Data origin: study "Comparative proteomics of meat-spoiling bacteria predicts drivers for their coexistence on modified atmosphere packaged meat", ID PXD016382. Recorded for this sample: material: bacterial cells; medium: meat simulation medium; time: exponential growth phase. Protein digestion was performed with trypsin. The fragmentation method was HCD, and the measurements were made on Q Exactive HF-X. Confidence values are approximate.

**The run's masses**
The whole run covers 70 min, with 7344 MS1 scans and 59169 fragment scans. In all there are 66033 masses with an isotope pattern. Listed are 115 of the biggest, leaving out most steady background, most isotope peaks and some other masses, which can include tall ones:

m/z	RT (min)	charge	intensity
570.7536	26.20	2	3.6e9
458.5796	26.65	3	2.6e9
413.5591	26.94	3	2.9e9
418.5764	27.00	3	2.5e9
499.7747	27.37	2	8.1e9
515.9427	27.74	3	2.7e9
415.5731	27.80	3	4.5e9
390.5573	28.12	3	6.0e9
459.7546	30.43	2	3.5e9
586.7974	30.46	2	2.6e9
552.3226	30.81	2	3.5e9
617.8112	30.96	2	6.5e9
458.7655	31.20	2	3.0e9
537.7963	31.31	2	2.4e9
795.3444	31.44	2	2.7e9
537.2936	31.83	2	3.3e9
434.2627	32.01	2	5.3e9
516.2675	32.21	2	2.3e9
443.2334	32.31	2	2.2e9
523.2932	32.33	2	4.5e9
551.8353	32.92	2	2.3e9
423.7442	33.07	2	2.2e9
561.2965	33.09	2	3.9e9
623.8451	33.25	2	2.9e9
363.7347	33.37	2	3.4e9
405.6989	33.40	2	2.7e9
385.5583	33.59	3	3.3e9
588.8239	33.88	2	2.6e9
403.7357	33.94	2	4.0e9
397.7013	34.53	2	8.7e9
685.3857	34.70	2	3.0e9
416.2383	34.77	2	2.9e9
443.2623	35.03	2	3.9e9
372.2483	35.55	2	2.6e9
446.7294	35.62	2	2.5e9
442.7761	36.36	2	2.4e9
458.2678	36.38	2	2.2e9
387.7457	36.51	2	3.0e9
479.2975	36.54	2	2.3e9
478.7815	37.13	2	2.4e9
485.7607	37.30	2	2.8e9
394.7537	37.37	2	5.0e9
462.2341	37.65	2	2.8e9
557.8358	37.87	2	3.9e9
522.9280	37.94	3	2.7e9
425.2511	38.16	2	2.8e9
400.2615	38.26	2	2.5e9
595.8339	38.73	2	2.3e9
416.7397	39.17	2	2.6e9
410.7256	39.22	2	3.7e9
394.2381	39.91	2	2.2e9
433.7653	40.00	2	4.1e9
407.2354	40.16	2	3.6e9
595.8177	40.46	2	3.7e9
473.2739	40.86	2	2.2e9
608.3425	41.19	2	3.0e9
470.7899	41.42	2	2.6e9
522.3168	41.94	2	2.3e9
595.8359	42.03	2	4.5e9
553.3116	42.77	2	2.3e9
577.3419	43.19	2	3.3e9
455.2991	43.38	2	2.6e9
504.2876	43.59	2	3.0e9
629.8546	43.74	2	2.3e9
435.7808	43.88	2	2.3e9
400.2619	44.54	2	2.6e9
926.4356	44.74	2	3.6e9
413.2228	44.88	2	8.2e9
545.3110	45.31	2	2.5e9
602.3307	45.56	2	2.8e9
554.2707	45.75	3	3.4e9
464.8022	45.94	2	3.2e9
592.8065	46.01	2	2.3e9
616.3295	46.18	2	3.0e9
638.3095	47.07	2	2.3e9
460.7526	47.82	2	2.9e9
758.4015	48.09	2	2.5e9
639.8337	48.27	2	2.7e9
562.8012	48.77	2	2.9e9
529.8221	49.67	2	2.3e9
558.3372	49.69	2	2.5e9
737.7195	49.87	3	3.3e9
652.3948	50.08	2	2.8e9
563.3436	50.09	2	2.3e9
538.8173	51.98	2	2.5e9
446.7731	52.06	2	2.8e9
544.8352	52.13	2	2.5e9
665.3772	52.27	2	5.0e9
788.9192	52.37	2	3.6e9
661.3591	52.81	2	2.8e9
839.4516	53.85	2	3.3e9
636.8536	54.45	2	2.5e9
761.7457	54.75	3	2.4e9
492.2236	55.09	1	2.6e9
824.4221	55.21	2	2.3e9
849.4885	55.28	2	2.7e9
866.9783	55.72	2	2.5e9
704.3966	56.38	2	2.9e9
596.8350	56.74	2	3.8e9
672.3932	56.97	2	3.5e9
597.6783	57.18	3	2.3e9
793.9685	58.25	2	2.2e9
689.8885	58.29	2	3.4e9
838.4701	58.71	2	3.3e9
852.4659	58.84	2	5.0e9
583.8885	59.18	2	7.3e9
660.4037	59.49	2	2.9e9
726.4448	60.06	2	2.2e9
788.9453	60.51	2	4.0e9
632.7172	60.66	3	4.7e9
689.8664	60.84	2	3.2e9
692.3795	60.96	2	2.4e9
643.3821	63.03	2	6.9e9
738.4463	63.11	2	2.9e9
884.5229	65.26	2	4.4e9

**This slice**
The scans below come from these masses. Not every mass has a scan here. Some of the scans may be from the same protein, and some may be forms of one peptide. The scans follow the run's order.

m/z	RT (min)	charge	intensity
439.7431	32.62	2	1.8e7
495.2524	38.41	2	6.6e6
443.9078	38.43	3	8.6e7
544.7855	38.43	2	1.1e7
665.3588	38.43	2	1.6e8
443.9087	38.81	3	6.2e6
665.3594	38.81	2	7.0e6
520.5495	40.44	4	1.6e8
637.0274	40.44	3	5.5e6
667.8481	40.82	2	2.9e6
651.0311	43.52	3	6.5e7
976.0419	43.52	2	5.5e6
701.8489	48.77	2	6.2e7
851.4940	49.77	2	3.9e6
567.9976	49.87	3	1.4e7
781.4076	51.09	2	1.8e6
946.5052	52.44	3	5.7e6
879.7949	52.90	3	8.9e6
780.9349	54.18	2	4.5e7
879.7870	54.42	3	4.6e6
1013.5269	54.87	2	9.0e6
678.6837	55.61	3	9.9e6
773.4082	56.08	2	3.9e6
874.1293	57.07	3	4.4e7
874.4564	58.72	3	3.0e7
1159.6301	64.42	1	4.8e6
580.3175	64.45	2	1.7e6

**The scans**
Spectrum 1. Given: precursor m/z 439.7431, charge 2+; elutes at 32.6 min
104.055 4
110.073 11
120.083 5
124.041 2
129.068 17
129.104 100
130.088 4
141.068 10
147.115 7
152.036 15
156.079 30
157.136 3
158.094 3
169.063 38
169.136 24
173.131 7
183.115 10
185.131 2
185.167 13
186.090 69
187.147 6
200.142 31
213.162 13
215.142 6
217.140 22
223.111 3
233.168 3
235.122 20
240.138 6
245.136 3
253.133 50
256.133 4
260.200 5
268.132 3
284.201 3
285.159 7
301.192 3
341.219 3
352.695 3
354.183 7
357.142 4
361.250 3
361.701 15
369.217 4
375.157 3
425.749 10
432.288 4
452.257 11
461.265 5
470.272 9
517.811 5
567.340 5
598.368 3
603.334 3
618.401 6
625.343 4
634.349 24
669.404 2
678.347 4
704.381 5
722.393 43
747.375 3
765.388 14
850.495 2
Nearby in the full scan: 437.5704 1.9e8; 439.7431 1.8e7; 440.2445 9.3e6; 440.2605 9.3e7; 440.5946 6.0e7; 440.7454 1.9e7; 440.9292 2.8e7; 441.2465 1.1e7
Annotated peaks: {"104.055": "M immonium", "129.104": "y1-H2O", "130.088": "y1-NH3", "147.115": "y1", "217.140": "a2", "245.136": "b2", "260.200": "y2", "361.250": "y3", "432.288": "y4", "634.349": "y6", "747.375": "y7-H2O", "765.388": "y7"}
Ranked matches:
1. IMSDATLK: highly likely

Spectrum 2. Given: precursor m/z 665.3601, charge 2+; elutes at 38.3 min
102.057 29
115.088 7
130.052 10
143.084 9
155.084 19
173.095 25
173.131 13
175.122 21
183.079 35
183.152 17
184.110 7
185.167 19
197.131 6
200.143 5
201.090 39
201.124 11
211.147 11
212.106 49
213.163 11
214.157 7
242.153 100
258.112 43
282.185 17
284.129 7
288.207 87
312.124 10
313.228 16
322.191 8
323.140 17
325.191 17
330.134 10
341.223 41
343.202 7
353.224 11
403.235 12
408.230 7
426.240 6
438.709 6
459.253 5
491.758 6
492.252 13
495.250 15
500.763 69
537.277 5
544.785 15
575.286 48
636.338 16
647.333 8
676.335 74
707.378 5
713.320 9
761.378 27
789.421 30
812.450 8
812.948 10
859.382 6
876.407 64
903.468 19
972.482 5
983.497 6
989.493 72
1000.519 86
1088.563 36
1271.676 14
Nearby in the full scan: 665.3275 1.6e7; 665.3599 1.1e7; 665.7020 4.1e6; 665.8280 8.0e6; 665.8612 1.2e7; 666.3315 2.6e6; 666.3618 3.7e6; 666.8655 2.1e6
Annotated peaks: {"175.122": "y1", "214.157": "a3", "242.153": "b3", "313.228": "a4", "322.191": "y2", "341.223": "b4", "438.709": "y7^2", "459.253": "y3", "495.250": "y8^2", "544.785": "y9^2", "647.333": "y5", "761.378": "y6", "859.382": "y7-NH3", "876.407": "y7", "989.493": "y8", "1088.563": "y9"}
Ranked matches:
1. GAIVIDNTSHFR: almost certain
Probable second peptide in the scan: EAEPNLTGDDIR, 2+, precursor 665.33. Ions: b2 201.090, y2 288.207, b3 330.134, y3 403.235, y5 575.286, y6 676.335, y7 789.421, y8 903.468, y9 1000.519

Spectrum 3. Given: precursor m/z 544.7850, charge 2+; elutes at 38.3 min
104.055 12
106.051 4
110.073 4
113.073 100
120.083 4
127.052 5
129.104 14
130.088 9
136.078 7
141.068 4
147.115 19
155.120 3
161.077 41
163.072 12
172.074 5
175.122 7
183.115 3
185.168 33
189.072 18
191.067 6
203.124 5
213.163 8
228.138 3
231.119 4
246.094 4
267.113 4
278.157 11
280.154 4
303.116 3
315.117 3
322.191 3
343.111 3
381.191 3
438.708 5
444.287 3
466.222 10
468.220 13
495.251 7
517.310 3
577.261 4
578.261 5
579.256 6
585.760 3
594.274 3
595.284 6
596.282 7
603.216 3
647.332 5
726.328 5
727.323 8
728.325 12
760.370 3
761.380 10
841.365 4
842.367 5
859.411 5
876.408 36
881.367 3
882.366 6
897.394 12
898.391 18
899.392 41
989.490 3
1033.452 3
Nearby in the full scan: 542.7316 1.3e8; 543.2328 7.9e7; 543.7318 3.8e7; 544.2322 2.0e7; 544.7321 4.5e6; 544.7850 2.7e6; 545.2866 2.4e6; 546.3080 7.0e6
Against scan 2, this peptide measures about 241.15 Da lighter. The two peak together, so the shorter may have broken off the longer in the ion source. The peaks in common include that scan's y1, y2, y5, y6, y7, y7^2, y8 and y8^2.
Annotated peaks: {"110.073": "H immonium", "120.083": "F immonium", "175.122": "y1", "185.168": "a2", "213.163": "b2", "322.191": "y2", "381.191": "y6^2", "438.708": "y7^2", "495.251": "y8^2", "647.332": "y5", "761.380": "y6", "876.408": "y7", "989.490": "y8"}
Ranked matches:
1. VIDNTSHFR: almost certain

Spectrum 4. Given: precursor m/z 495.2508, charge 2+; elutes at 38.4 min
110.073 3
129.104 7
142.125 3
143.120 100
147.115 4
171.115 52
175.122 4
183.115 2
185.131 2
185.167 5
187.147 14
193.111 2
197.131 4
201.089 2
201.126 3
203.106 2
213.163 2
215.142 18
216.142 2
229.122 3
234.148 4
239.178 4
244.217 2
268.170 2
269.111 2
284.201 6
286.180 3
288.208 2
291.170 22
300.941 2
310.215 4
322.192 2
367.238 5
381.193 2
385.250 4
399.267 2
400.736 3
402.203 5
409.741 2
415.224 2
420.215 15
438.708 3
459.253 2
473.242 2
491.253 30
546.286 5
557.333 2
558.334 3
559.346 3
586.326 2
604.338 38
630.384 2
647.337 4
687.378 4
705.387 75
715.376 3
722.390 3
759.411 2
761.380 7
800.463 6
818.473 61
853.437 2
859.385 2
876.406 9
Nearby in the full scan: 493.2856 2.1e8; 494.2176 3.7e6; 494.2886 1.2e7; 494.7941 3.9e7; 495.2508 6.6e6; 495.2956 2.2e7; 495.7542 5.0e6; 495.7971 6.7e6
Compared with scan 3, the neutral mass is about 99.07 Da lighter. The two peak together, so the shorter may have broken off the longer in the ion source. Shared peaks include scan 3's y1, y2, y5, y6, y6^2, y7 and y7^2.
Annotated peaks: {"110.073": "H immonium", "175.122": "y1", "201.126": "a2", "229.122": "b2", "322.192": "y2", "381.193": "y6^2", "438.708": "y7^2", "459.253": "y3", "546.286": "y4", "647.337": "y5", "761.380": "y6", "859.385": "y7-NH3", "876.406": "y7"}
Ranked matches:
1. IDNTSHFR: highly likely

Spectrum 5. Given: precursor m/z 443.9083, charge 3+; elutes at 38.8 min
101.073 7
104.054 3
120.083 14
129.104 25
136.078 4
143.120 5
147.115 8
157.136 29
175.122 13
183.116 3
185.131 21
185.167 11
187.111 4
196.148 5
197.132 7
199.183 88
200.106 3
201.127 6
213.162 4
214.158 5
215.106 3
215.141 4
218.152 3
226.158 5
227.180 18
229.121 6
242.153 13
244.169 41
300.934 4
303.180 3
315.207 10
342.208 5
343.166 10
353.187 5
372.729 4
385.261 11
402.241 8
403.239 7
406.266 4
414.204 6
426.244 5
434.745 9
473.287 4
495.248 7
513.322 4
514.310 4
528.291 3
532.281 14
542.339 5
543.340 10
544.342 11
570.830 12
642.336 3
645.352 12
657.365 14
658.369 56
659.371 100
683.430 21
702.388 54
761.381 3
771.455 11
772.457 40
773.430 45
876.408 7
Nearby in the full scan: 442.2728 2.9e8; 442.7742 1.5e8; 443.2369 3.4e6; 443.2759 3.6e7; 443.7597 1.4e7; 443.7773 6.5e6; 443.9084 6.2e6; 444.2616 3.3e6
The same neutral mass as scan 2, at another charge. Shared peaks include that scan's b3, y1, y6, y7 and y8^2.
Annotated peaks: {"101.073": "a2", "120.083": "F immonium", "175.122": "y1", "214.158": "a3", "242.153": "b3", "495.248": "y8^2", "761.381": "y6", "876.408": "y7"}
Ranked matches:
1. GAIVIDNTSHFR: highly likely

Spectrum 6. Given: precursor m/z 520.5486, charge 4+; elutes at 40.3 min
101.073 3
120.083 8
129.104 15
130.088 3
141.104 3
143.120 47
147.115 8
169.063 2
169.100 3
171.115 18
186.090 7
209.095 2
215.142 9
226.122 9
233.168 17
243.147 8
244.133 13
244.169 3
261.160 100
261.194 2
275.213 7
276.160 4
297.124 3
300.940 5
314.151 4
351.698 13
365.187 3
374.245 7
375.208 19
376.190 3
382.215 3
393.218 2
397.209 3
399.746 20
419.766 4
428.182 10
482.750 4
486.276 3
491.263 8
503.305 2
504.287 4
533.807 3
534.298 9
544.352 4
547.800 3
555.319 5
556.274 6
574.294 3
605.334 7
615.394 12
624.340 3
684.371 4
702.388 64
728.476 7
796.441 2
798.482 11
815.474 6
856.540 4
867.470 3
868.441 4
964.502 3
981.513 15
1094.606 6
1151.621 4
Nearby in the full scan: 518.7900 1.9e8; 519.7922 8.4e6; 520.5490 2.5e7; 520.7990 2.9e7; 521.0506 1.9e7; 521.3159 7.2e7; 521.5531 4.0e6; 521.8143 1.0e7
Annotated peaks: {"129.104": "y1-H2O", "130.088": "y1-NH3", "143.120": "a2", "147.115": "y1", "171.115": "b2", "275.213": "y2", "351.698": "y7^2", "428.182": "internal-PASGD", "534.298": "y5", "605.334": "y6", "624.340": "b6-NH3", "684.371": "y7-H2O", "702.388": "y7", "815.474": "y8", "1151.621": "b11"}
Ranked matches:
1. AVLDNKPVEANILPASGDKK: highly likely

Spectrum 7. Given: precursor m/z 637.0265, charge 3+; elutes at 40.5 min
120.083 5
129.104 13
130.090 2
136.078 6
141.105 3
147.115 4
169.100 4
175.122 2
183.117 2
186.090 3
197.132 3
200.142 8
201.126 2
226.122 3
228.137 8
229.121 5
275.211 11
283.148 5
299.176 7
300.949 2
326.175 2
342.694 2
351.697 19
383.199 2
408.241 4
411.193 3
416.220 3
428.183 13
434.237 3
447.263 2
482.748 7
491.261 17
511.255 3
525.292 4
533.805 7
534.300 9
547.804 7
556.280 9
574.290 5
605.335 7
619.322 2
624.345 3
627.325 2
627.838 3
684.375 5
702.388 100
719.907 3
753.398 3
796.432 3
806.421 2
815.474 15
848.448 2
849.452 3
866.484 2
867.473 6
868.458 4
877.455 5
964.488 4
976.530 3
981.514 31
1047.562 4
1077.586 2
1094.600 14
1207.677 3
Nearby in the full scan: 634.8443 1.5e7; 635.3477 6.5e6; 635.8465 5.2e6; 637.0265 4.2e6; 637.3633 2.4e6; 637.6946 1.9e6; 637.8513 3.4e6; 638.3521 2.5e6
Relative to scan 6, the neutral mass is about 170.11 Da lighter. Shared peaks include that scan's y1, y2, y5, y6, y7, y7^2 and y8. Shifted by that mass: that scan's b11 to 981.514 (b9 here).
Annotated peaks: {"129.104": "y1-H2O", "130.090": "y1-NH3", "141.105": "internal-PA-CO", "147.115": "y1", "169.100": "internal-PA", "186.090": "internal-AN", "197.132": "internal-PV", "200.142": "internal-NI-CO", "201.126": "a2", "228.137": "internal-NI", "229.121": "b2", "275.211": "y2", "299.176": "internal-ANI", "326.175": "internal-PVE", "342.694": "y7-H2O^2", "351.697": "y7^2", "408.241": "y8^2", "428.183": "internal-PASGD", "434.237": "b8^2", "447.263": "y4", "482.748": "b9-NH3^2", "491.261": "b9^2", "511.255": "internal-PVEAN", "534.300": "y5", "547.804": "b10^2", "556.280": "internal-PASGDK", "605.335": "y6", "624.345": "internal-PVEANI", "684.375": "y7-H2O", "702.388": "y7", "719.907": "y14^2", "796.432": "b7", "815.474": "y8", "849.452": "b8-H2O", "867.473": "b8", "964.488": "b9-NH3", "981.514": "b9", "1094.600": "b10", "1207.677": "b11"}
Ranked matches:
1. LDNKPVEANILPASGDKK: almost certain

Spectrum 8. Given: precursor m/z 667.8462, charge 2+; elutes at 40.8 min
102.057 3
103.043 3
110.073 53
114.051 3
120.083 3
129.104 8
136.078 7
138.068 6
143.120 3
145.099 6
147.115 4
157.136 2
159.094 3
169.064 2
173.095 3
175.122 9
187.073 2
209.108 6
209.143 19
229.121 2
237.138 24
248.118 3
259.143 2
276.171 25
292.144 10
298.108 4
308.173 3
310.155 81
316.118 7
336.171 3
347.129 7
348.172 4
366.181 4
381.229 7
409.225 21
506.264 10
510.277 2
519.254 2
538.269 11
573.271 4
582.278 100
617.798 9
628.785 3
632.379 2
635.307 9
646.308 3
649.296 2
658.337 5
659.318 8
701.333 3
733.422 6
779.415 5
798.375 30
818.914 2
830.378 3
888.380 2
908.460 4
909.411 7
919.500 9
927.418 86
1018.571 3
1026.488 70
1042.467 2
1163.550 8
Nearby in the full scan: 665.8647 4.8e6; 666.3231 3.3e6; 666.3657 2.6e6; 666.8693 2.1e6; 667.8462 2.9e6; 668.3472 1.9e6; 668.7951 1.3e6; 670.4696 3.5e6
Annotated peaks: {"102.057": "E immonium", "120.083": "F immonium", "157.136": "a2", "175.122": "y1", "259.143": "y2-NH3", "276.171": "y2", "409.225": "b4-H2O", "538.269": "b5-H2O", "779.415": "y6", "908.460": "y7"}
Ranked matches:
1. LANQELFDQTR: more likely than not

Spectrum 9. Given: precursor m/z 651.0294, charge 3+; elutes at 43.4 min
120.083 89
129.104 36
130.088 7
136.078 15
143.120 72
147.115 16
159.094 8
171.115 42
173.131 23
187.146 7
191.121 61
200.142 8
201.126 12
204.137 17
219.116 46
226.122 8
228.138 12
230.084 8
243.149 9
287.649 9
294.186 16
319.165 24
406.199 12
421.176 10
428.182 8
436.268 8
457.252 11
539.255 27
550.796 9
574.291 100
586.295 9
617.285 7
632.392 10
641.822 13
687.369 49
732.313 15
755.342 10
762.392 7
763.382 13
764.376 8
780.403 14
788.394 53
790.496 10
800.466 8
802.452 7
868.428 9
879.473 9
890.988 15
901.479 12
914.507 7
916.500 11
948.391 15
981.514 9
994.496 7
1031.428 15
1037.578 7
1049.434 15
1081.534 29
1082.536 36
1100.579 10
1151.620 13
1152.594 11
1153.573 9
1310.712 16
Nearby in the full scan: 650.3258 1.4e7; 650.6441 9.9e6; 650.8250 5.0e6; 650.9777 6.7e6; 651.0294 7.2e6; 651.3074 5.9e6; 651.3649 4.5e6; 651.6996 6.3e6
Compared with scan 6, this peptide measures about 128.10 Da lighter. Recurring here: that scan's b2, b11 and y1. Moved by the same mass, divided by the ion's charge: scan 6's y5 to 406.199 (y4 here), y7 to 574.291 (y6 here), y7^2 to 287.649 (y6^2 here).
Annotated peaks: {"129.104": "y1-H2O", "130.088": "y1-NH3", "143.120": "a2", "147.115": "y1", "171.115": "b2", "287.649": "y6^2", "319.165": "y3", "406.199": "y4", "428.182": "internal-PASGD", "574.291": "y6", "800.466": "y8", "890.988": "y17^2", "914.507": "y9", "1037.578": "b10", "1151.620": "b11", "1310.712": "y13"}
Ranked matches:
1. AVLDNKPVEANILPASGDK: almost certain

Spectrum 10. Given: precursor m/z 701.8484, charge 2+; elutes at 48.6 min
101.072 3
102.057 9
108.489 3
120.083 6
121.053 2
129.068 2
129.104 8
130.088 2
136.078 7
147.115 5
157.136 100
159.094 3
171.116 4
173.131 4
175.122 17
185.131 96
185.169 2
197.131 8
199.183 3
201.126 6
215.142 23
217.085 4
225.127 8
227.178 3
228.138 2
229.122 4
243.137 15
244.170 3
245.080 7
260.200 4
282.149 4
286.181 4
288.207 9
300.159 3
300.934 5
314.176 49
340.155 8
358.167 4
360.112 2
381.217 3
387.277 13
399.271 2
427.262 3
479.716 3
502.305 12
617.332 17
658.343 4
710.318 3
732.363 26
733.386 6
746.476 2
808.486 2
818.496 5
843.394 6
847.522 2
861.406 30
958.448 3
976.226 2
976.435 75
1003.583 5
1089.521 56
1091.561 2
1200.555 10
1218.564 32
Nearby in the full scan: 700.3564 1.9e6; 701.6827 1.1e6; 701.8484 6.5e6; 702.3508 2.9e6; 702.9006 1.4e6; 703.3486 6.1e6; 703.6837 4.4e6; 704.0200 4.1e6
Annotated peaks: {"102.057": "E immonium", "157.136": "a2", "175.122": "y1", "185.131": "b2", "201.126": "internal-LD-CO", "215.142": "internal-LE-CO", "217.085": "internal-DE-CO", "225.127": "internal-LE-H2O", "229.122": "internal-LD", "243.137": "internal-LE", "245.080": "internal-DE", "286.181": "a3", "288.207": "y2", "314.176": "b3", "358.167": "y6-NH3^2", "360.112": "internal-DED", "387.277": "y3", "427.262": "b4", "479.716": "y8-H2O^2", "502.305": "y4", "617.332": "y5", "732.363": "y6", "843.394": "y7-H2O", "861.406": "y7", "976.435": "y8", "1089.521": "y9", "1200.555": "y10-H2O", "1218.564": "y10"}
Ranked matches:
1. ALELDEDDDVLR: almost certain

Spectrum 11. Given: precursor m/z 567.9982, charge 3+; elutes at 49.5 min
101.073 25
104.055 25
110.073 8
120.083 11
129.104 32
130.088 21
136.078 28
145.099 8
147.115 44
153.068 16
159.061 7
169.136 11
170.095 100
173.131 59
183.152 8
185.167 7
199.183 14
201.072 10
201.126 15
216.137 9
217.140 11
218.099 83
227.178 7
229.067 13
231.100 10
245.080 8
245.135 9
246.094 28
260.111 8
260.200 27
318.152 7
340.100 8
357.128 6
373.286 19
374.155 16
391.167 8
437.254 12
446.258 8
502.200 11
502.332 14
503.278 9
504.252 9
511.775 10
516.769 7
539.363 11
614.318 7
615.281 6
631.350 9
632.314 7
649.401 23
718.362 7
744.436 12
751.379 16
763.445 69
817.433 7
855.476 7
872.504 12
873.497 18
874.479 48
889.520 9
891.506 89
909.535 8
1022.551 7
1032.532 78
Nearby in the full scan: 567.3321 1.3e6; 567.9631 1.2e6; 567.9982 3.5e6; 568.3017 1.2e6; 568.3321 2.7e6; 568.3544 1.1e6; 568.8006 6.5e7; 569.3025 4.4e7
Annotated peaks: {"101.073": "Q immonium", "129.104": "y1-H2O", "130.088": "y1-NH3", "136.078": "Y immonium", "147.115": "y1", "216.137": "b2", "260.200": "y2", "539.363": "b5", "614.318": "y5-NH3", "631.350": "y5", "744.436": "y6", "855.476": "y7-NH3", "872.504": "y7"}
Ranked matches:
1. SKLPIYQQIQNEIK: highly likely

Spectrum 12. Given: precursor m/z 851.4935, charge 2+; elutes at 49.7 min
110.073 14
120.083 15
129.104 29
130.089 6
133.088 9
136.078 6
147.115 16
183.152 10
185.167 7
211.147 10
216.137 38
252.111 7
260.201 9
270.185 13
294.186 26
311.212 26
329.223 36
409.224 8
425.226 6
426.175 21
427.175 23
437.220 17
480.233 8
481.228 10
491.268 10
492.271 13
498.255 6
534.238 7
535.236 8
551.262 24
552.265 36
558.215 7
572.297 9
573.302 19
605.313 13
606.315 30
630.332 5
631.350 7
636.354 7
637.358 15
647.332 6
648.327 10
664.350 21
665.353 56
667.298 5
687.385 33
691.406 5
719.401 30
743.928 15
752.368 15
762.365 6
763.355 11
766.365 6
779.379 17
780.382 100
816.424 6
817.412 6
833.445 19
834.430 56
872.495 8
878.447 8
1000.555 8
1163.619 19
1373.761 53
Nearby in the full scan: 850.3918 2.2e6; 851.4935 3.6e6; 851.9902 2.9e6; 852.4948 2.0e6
The same neutral mass as scan 11, in a different charge state and at about the same time. The peaks in common include scan 11's b2, y1, y2, y5 and y7.
Annotated peaks: {"129.104": "y1-H2O", "130.089": "y1-NH3", "136.078": "Y immonium", "147.115": "y1", "216.137": "b2", "260.201": "y2", "311.212": "b3-H2O", "329.223": "b3", "492.271": "y8-NH3^2", "630.332": "internal-PIYQQ", "631.350": "y5", "687.385": "y11^2", "743.928": "y12^2", "872.495": "y7", "1000.555": "y8", "1163.619": "y9", "1373.761": "y11"}
Ranked matches:
1. SKLPIYQQIQNEIK: almost certain

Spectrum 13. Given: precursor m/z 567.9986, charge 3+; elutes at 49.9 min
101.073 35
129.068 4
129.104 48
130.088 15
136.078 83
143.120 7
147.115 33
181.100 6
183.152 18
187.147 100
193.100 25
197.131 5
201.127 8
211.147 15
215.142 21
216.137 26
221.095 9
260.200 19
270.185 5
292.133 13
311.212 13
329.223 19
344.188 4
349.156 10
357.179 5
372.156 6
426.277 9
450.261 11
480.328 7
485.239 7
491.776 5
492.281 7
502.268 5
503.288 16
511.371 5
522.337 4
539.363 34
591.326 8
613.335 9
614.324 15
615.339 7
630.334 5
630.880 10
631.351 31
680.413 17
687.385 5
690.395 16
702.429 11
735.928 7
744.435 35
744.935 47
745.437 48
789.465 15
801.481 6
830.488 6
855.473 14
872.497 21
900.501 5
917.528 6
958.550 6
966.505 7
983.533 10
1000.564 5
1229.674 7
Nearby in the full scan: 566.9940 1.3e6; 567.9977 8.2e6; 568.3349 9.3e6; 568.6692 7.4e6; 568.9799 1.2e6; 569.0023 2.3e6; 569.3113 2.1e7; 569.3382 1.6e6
The same precursor as scan 11 and at about the same time. The peaks in common include scan 11's b2, b5, y1, y2, y5, y6 and y7.
Annotated peaks: {"101.073": "Q immonium", "129.104": "y1-H2O", "130.088": "y1-NH3", "136.078": "Y immonium", "147.115": "y1", "183.152": "internal-LP-CO", "211.147": "internal-LP", "216.137": "b2", "260.200": "y2", "270.185": "b5^2", "292.133": "internal-YQ", "311.212": "b3-H2O", "329.223": "b3", "357.179": "internal-NEI", "372.156": "internal-QNE", "426.277": "b4", "485.239": "internal-IQNE", "491.776": "y8-H2O^2", "503.288": "y4", "511.371": "a5", "522.337": "b5-NH3", "539.363": "b5", "613.335": "y5-H2O", "614.324": "y5-NH3", "630.334": "internal-PIYQQ", "631.351": "y5", "687.385": "y11^2", "702.429": "b6", "744.435": "y6", "830.488": "b7", "855.473": "y7-NH3", "872.497": "y7", "958.550": "b8", "983.533": "y8-NH3", "1000.564": "y8"}
Ranked matches:
1. SKLPIYQQIQNEIK: almost certain

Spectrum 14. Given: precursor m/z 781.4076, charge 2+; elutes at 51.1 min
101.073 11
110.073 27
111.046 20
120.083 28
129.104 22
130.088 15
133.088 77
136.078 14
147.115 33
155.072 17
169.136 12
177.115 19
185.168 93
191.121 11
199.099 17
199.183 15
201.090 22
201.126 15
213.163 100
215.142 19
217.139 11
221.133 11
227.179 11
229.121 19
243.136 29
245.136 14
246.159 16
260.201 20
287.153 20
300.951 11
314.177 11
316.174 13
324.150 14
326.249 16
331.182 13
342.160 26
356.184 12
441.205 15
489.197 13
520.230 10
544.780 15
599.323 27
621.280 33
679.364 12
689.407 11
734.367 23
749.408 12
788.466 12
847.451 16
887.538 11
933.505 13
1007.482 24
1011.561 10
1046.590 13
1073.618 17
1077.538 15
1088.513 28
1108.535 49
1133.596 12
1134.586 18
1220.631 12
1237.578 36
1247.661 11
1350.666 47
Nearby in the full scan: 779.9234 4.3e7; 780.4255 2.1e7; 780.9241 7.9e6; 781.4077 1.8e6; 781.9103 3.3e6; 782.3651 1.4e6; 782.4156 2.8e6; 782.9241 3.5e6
Annotated peaks: {"110.073": "H immonium", "120.083": "F immonium", "129.104": "y1-H2O", "130.088": "y1-NH3", "147.115": "y1", "260.201": "y2", "324.150": "b3-H2O", "342.160": "b3", "489.197": "b4", "679.364": "y11^2", "749.408": "parent-CH4SO^2", "788.466": "y7", "887.538": "y8", "1073.618": "y9", "1220.631": "y10"}
Ranked matches:
1. GFHM[Oxidation]WVVSDNLLK: highly likely

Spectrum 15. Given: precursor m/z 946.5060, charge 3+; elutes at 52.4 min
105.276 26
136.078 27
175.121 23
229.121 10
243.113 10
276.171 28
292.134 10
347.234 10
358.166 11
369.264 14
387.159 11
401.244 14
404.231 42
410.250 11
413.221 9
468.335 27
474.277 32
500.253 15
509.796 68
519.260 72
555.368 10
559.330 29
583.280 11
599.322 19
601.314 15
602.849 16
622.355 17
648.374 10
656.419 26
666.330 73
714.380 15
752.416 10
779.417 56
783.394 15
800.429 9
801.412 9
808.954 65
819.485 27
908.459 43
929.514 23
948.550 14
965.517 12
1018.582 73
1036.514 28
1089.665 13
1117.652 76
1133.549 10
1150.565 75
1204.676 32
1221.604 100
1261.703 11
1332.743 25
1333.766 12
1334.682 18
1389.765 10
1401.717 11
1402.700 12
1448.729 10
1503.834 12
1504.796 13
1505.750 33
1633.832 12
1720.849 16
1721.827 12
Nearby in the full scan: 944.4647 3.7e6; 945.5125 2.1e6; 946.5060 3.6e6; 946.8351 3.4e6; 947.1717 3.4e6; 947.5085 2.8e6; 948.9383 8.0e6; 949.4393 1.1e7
Annotated peaks: {"136.078": "Y immonium", "175.121": "y1", "243.113": "internal-NQ", "276.171": "y2", "292.134": "internal-YQ", "369.264": "b3", "401.244": "b7-H2O^2", "404.231": "y3", "410.250": "b7^2", "413.221": "internal-NLAN", "468.335": "b4", "474.277": "b8^2", "509.796": "b9^2", "519.260": "y4", "555.368": "b5", "559.330": "b10^2", "602.849": "b11^2", "622.355": "b12-H2O^2", "656.419": "b6", "666.330": "y5", "752.416": "b15^2", "779.417": "y6", "800.429": "b16-NH3^2", "808.954": "b16^2", "819.485": "b7", "908.459": "y7", "965.517": "b19^2", "1018.582": "b9", "1036.514": "y8", "1117.652": "b10", "1133.549": "y21-NH3^2", "1150.565": "y9", "1204.676": "b11", "1221.604": "y10", "1261.703": "b12", "1332.743": "b13", "1334.682": "y11", "1389.765": "b14", "1448.729": "y12", "1505.750": "y13", "1633.832": "y15", "1720.849": "y16"}
Ranked matches:
1. RVIVSTYQAVSGAGNLANQELFDQTR: almost certain

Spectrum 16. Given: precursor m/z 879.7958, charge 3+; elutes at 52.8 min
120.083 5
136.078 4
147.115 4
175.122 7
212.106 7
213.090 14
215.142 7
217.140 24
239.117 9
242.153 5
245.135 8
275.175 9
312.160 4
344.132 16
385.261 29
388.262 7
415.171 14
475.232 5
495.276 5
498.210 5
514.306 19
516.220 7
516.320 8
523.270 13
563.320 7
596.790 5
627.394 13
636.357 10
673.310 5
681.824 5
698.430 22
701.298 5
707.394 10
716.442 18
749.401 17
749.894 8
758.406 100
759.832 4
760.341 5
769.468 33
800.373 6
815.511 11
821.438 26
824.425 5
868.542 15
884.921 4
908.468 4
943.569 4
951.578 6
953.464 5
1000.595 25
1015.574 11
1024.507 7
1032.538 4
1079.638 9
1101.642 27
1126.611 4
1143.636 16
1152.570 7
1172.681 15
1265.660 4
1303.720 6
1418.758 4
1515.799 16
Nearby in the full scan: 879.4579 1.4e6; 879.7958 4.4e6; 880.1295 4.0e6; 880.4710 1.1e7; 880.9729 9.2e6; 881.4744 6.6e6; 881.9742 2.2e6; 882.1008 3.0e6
Annotated peaks: {"175.122": "y1", "239.117": "b2", "242.153": "internal-VAA", "385.261": "y3", "495.276": "a5", "514.306": "y4", "523.270": "b5", "563.320": "y10-H2O^2", "596.790": "b11^2", "627.394": "y5", "636.357": "b6", "673.310": "internal-PNC[Carbamidomethyl]STI", "681.824": "b13-H2O^2", "698.430": "y6", "707.394": "b7", "769.468": "y7", "821.438": "b8", "868.542": "y8", "884.921": "b16^2", "908.468": "y16^2", "951.578": "y9-CH4SO", "1015.574": "y9", "1032.538": "b10", "1079.638": "y10-CH4SO", "1126.611": "y10-NH3", "1143.636": "y10"}
Ranked matches:
1. THNGIIANPNC[Carbamidomethyl]STIQM[Oxidation]VAALEPIR via the M+1 peak: almost certain

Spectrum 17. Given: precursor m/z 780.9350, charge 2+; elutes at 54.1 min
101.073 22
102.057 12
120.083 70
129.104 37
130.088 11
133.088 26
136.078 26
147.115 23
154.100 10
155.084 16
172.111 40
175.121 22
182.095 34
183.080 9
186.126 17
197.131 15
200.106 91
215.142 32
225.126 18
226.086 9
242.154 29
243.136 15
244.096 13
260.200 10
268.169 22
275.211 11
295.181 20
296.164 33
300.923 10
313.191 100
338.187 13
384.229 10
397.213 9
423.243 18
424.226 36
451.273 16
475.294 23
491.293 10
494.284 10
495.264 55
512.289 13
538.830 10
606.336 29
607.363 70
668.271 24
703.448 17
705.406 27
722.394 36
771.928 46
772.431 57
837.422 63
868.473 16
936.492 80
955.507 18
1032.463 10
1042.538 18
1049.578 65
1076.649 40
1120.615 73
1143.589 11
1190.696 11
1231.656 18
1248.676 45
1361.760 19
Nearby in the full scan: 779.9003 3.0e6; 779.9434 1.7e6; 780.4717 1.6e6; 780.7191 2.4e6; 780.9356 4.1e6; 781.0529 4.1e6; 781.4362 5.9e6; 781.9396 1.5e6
Annotated peaks: {"101.073": "a1", "136.078": "Y immonium", "172.111": "a2", "175.121": "y1", "182.095": "b2-H2O", "183.080": "b2-NH3", "200.106": "b2", "242.154": "internal-IQ", "295.181": "b3-H2O", "296.164": "b3-NH3", "313.191": "b3", "338.187": "y2", "384.229": "internal-AIQA", "423.243": "b4-H2O", "424.226": "b4-NH3", "451.273": "y3", "494.284": "b5-H2O", "495.264": "b5-NH3", "512.289": "b5", "607.363": "y5", "722.394": "y6", "771.928": "parent-H2O^2", "772.431": "parent-H2O^2+i", "837.422": "y7", "936.492": "y8", "1049.578": "y9", "1120.615": "y10", "1231.656": "y11-NH3", "1248.676": "y11", "1361.760": "y12"}
Ranked matches:
1. QAIQALVDDGVLYR: almost certain

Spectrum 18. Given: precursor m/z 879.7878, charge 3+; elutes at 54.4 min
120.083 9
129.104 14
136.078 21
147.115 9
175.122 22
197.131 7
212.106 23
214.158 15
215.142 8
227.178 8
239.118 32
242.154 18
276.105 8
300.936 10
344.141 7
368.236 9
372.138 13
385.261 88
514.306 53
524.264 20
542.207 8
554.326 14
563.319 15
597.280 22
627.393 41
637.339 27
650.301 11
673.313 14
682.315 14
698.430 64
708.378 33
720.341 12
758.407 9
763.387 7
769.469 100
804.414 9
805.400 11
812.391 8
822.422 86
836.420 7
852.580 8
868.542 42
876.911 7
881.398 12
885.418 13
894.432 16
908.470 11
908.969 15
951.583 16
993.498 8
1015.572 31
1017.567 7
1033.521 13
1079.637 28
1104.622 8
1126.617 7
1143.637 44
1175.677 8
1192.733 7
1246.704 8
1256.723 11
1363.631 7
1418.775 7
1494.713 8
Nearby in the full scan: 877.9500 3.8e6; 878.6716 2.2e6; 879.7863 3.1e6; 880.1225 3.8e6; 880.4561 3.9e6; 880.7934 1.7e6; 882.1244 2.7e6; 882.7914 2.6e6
Annotated peaks: {"175.122": "y1", "197.131": "internal-TI-H2O", "212.106": "internal-NP", "214.158": "internal-IQ-CO", "215.142": "internal-TI", "227.178": "internal-II", "239.118": "b2", "242.154": "internal-IQ", "276.105": "internal-QM[Oxidation]", "368.236": "y3-NH3", "372.138": "internal-PNC[Carbamidomethyl]", "385.261": "y3", "514.306": "y4", "563.319": "y10-H2O^2", "597.280": "b11^2", "627.393": "y5", "637.339": "b6", "682.315": "b13-H2O^2", "698.430": "y6", "708.378": "b7", "769.469": "y7", "804.414": "b8-H2O", "805.400": "b8-NH3", "822.422": "b8", "868.542": "y8", "885.418": "b16^2", "908.470": "y16^2", "908.969": "y16^2+i", "1015.572": "y9", "1033.521": "b10", "1079.637": "y10-CH4SO", "1126.617": "y10-NH3", "1143.637": "y10", "1256.723": "y11", "1363.631": "b13-H2O", "1494.713": "b14"}
Ranked matches:
1. THN[Deamidated]GIIANPNC[Carbamidomethyl]STIQM[Oxidation]VAALEPIR: highly likely

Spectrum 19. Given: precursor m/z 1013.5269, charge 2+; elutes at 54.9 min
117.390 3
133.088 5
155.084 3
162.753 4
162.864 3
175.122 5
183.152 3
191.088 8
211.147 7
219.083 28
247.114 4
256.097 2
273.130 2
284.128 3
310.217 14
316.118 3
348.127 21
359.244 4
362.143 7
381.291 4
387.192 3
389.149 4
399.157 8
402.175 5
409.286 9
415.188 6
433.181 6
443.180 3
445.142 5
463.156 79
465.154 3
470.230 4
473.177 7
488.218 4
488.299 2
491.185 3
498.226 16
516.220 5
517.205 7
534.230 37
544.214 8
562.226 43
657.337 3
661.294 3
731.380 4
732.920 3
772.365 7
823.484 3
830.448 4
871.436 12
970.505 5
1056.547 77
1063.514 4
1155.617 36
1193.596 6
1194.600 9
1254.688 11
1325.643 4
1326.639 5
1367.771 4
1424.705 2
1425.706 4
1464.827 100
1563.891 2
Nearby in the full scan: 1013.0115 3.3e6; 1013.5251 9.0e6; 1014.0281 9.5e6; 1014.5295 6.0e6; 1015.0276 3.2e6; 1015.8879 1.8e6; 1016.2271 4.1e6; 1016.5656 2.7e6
Annotated peaks: {"155.084": "b2-CH4SO", "175.122": "y1", "183.152": "internal-PL-CO", "191.088": "a2", "211.147": "internal-PL", "219.083": "b2", "284.128": "b3-CH4SO", "310.217": "internal-VPL", "316.118": "internal-AED", "348.127": "b3", "359.244": "y3", "399.157": "b4-CH4SO", "409.286": "internal-VPLV", "415.188": "internal-AEDV", "445.142": "b4-H2O", "463.156": "b4", "498.226": "b5-CH4SO", "534.230": "a5", "544.214": "b5-H2O", "562.226": "b5", "731.380": "y6", "732.920": "y13^2", "772.365": "b7", "830.448": "y7", "871.436": "b8", "970.505": "b9", "1056.547": "y9", "1155.617": "y10", "1254.688": "y11", "1367.771": "y12", "1464.827": "y13", "1563.891": "y14"}
Ranked matches:
1. M[Oxidation]AEDVPLVVPEVNEEALR: almost certain

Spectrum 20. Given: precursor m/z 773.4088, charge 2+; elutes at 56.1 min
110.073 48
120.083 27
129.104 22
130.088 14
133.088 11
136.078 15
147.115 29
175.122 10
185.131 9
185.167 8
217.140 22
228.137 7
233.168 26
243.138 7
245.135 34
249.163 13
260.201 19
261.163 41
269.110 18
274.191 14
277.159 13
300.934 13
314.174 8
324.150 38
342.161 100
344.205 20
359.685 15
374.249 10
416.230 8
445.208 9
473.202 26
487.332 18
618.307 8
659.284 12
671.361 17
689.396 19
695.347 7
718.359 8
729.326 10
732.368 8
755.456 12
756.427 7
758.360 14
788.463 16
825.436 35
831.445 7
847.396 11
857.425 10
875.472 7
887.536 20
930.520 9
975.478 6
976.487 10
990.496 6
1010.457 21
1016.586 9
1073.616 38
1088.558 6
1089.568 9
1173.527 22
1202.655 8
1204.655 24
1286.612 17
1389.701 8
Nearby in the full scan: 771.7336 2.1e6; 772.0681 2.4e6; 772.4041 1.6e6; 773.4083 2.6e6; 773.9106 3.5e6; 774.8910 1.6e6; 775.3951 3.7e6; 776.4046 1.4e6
Compared with scan 14, this peptide measures about 16.00 Da lighter. Shared peaks include that scan's b3, y1, y2, y7, y8 and y9. Shifted by that mass, divided by the ion's charge: scan 14's b4 to 473.202, y10 to 1204.655, y11^2 to 671.361.
Annotated peaks: {"110.073": "H immonium", "120.083": "F immonium", "129.104": "y1-H2O", "130.088": "y1-NH3", "147.115": "y1", "228.137": "internal-NL", "260.201": "y2", "269.110": "internal-HM", "324.150": "b3-H2O", "342.161": "b3", "445.208": "a4", "473.202": "b4", "487.332": "y4", "659.284": "b5", "671.361": "y11^2", "689.396": "y6", "758.360": "b6", "788.463": "y7", "857.425": "b7", "887.536": "y8", "1073.616": "y9", "1173.527": "b10", "1204.655": "y10", "1286.612": "b11"}
Ranked matches:
1. GFHMWVVSDNLLK: almost certain

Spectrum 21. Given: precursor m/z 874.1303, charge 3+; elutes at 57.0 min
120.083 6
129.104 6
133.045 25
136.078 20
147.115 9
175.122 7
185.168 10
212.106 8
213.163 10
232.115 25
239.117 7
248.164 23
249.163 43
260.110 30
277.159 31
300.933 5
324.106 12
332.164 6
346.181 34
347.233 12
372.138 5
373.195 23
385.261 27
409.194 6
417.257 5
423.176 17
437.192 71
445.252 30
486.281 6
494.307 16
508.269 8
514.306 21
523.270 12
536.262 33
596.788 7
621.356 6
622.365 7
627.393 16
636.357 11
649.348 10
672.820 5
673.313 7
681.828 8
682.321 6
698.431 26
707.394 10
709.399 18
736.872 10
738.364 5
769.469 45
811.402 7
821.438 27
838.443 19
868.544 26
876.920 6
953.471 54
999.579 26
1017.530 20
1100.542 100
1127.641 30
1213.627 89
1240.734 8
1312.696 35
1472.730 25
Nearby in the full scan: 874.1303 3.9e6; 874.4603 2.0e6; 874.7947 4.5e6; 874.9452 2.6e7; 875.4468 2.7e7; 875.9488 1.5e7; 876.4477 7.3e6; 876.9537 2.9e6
Compared with scan 18, the neutral mass is about 16.97 Da lighter. The peaks in common include that scan's b2, y1, y3, y4, y5, y6, y7 and y8. Moved by the same mass, divided by the ion's charge: that scan's b16^2 to 876.920.
Annotated peaks: {"133.045": "C(cam) immonium", "175.122": "y1", "239.117": "b2", "372.138": "internal-PNC[Carbamidomethyl]", "373.195": "internal-IQM", "385.261": "y3", "514.306": "y4", "523.270": "b5", "596.788": "b11^2", "627.393": "y5", "636.357": "b6", "681.828": "b13-H2O^2", "682.321": "b13-NH3^2", "698.431": "y6", "707.394": "b7", "738.364": "b14-H2O^2", "769.469": "y7", "811.402": "b15^2", "821.438": "b8", "868.544": "y8", "876.920": "b16^2", "953.471": "b18-NH3^2", "999.579": "y9", "1127.641": "y10", "1240.734": "y11"}
Ranked matches:
1. THNGIIANPNC[Carbamidomethyl]STIQMVAALEPIR: almost certain

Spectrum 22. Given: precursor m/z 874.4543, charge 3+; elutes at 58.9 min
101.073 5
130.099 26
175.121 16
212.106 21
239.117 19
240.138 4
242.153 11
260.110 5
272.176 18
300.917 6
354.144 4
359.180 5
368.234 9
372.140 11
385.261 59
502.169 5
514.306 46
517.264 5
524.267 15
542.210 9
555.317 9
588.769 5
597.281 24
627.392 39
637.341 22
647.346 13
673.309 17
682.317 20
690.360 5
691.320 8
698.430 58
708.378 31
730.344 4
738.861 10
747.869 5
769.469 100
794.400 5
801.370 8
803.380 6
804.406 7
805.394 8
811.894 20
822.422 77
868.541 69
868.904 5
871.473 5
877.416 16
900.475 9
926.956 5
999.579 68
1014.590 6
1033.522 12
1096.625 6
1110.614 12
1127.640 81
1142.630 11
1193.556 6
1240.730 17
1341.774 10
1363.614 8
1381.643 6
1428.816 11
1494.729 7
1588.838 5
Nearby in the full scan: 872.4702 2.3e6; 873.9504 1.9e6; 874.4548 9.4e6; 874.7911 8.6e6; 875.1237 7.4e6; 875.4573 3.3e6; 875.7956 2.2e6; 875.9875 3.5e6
Compared with scan 21, this peptide measures about 0.97 Da heavier. Shared peaks include scan 21's y4, y5, y6, y7, y8, y9, y10 and y11. Shifted by that mass, divided by the ion's charge: scan 21's b6 to 637.341, b7 to 708.378, b8 to 822.422, b11^2 to 597.281, b15^2 to 811.894.
Annotated peaks: {"101.073": "Q immonium", "175.121": "y1", "212.106": "internal-NP", "239.117": "b2", "242.153": "internal-IQ", "260.110": "internal-QM", "354.144": "b3", "359.180": "internal-QMV", "368.234": "y3-NH3", "372.140": "internal-PNC[Carbamidomethyl]", "385.261": "y3", "514.306": "y4", "517.264": "b10^2", "555.317": "y10-H2O^2", "588.769": "b11-NH3^2", "597.281": "b11^2", "627.392": "y5", "637.341": "b6", "673.309": "internal-PNC[Carbamidomethyl]STI", "682.317": "b13-H2O^2", "691.320": "b13^2", "698.430": "y6", "708.378": "b7", "738.861": "b14-H2O^2", "747.869": "b14^2", "769.469": "y7", "803.380": "b15-NH3^2", "804.406": "b8-H2O", "805.394": "b8-NH3", "811.894": "b15^2", "822.422": "b8", "868.541": "y8", "868.904": "b16-NH3^2", "877.416": "b16^2", "900.475": "y16^2", "926.956": "b17^2", "999.579": "y9", "1033.522": "b10", "1110.614": "y10-NH3", "1127.640": "y10", "1193.556": "b11", "1240.730": "y11", "1341.774": "y12", "1363.614": "b13-H2O", "1381.643": "b13", "1428.816": "y13", "1494.729": "b14", "1588.838": "y14"}
Ranked matches:
1. THN[Deamidated]GIIANPNC[Carbamidomethyl]STIQMVAALEPIR: almost certain

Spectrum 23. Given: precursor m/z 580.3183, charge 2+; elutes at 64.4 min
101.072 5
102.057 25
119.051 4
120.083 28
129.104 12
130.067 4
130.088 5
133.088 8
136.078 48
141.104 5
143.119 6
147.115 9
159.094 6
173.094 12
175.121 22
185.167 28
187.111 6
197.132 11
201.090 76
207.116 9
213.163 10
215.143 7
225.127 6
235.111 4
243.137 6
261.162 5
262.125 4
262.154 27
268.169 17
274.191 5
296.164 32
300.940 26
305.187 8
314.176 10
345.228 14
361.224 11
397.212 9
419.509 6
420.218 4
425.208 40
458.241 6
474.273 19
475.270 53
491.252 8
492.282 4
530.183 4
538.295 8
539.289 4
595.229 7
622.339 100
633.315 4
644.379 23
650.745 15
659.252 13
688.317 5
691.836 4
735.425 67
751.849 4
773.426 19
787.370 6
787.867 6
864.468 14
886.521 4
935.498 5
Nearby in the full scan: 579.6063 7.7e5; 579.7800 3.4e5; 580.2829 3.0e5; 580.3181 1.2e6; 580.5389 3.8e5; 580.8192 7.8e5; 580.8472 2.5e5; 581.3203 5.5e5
Annotated peaks: {"101.072": "Q immonium", "102.057": "E immonium", "120.083": "F immonium", "173.094": "internal-AE-CO", "175.121": "y1", "187.111": "internal-VS", "197.132": "a2", "201.090": "internal-AE", "207.116": "b2-H2O", "215.143": "internal-EL-CO", "225.127": "b2", "243.137": "internal-EL", "261.162": "internal-LF", "262.154": "y2", "268.169": "a3", "296.164": "b3", "314.176": "internal-LAE", "361.224": "y3", "397.212": "a4", "425.208": "b4", "458.241": "y4-NH3", "475.270": "y4", "538.295": "b5", "622.339": "y5", "735.425": "y6", "864.468": "y7"}
Ranked matches:
1. [Gln->pyro-Glu]-QLAELFNVSR: almost certain

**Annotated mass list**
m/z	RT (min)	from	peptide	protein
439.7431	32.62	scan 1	IMSDATLK	asd
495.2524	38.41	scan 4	IDNTSHFR	asd
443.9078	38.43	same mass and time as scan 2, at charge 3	GAIVIDNTSHFR	asd
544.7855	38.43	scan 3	VIDNTSHFR	asd
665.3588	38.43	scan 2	GAIVIDNTSHFR	asd
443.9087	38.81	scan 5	GAIVIDNTSHFR	asd
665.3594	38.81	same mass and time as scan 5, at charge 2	GAIVIDNTSHFR	asd
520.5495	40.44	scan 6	AVLDNKPVEANILPASGDKK	asd
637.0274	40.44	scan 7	LDNKPVEANILPASGDKK	asd
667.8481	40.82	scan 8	LANQELFDQTR (uncertain)	asd, if the peptide is right
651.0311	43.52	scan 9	AVLDNKPVEANILPASGDK	asd
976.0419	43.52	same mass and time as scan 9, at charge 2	AVLDNKPVEANILPASGDK	asd
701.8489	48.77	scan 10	ALELDEDDDVLR	GntR family transcriptional regulator (A0A1D2KX73)
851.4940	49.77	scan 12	SKLPIYQQIQNEIK	GntR family transcriptional regulator (A0A1D2KX73)
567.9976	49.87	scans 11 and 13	SKLPIYQQIQNEIK	GntR family transcriptional regulator (A0A1D2KX73)
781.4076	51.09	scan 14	GFHM[Oxidation]WVVSDNLLK	asd
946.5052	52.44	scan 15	RVIVSTYQAVSGAGNLANQELFDQTR	asd
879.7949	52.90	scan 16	THNGIIANPNC[Carbamidomethyl]STIQM[Oxidation]VAALEPIR via the M+1 peak	asd
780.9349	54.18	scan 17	QAIQALVDDGVLYR	GntR family transcriptional regulator (A0A1D2KX73)
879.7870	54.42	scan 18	THN[Deamidated]GIIANPNC[Carbamidomethyl]STIQM[Oxidation]VAALEPIR	asd
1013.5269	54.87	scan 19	M[Oxidation]AEDVPLVVPEVNEEALR	asd
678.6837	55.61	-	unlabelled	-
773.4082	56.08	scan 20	GFHMWVVSDNLLK	asd
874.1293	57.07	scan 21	THNGIIANPNC[Carbamidomethyl]STIQMVAALEPIR	asd
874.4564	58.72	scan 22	THN[Deamidated]GIIANPNC[Carbamidomethyl]STIQMVAALEPIR	asd
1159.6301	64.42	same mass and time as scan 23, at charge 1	[Gln->pyro-Glu]-QLAELFNVSR	GntR family transcriptional regulator (A0A1D2KX73)
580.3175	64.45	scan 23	[Gln->pyro-Glu]-QLAELFNVSR	GntR family transcriptional regulator (A0A1D2KX73)

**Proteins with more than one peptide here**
- Scans 1, 2, 3, 4, 5, 6, 7, 9, 14, 15, 16, 18, 19, 20, 21 and 22: 11 peptides of Aspartate-semialdehyde dehydrogenase (asd, A0A1D2LWF2). These scans cover residues 90-143, 150-195, 229-236 and 315-327 of its 346 residues. Scan 8 may belong here too.
- Scans 10, 11, 12, 13, 17 and 23: 4 peptides of GntR family transcriptional regulator (BTBSAS_10168, A0A1D2KX73). These scans cover residues 6-19, 38-47, 52-65 and 118-129 of its 241 residues.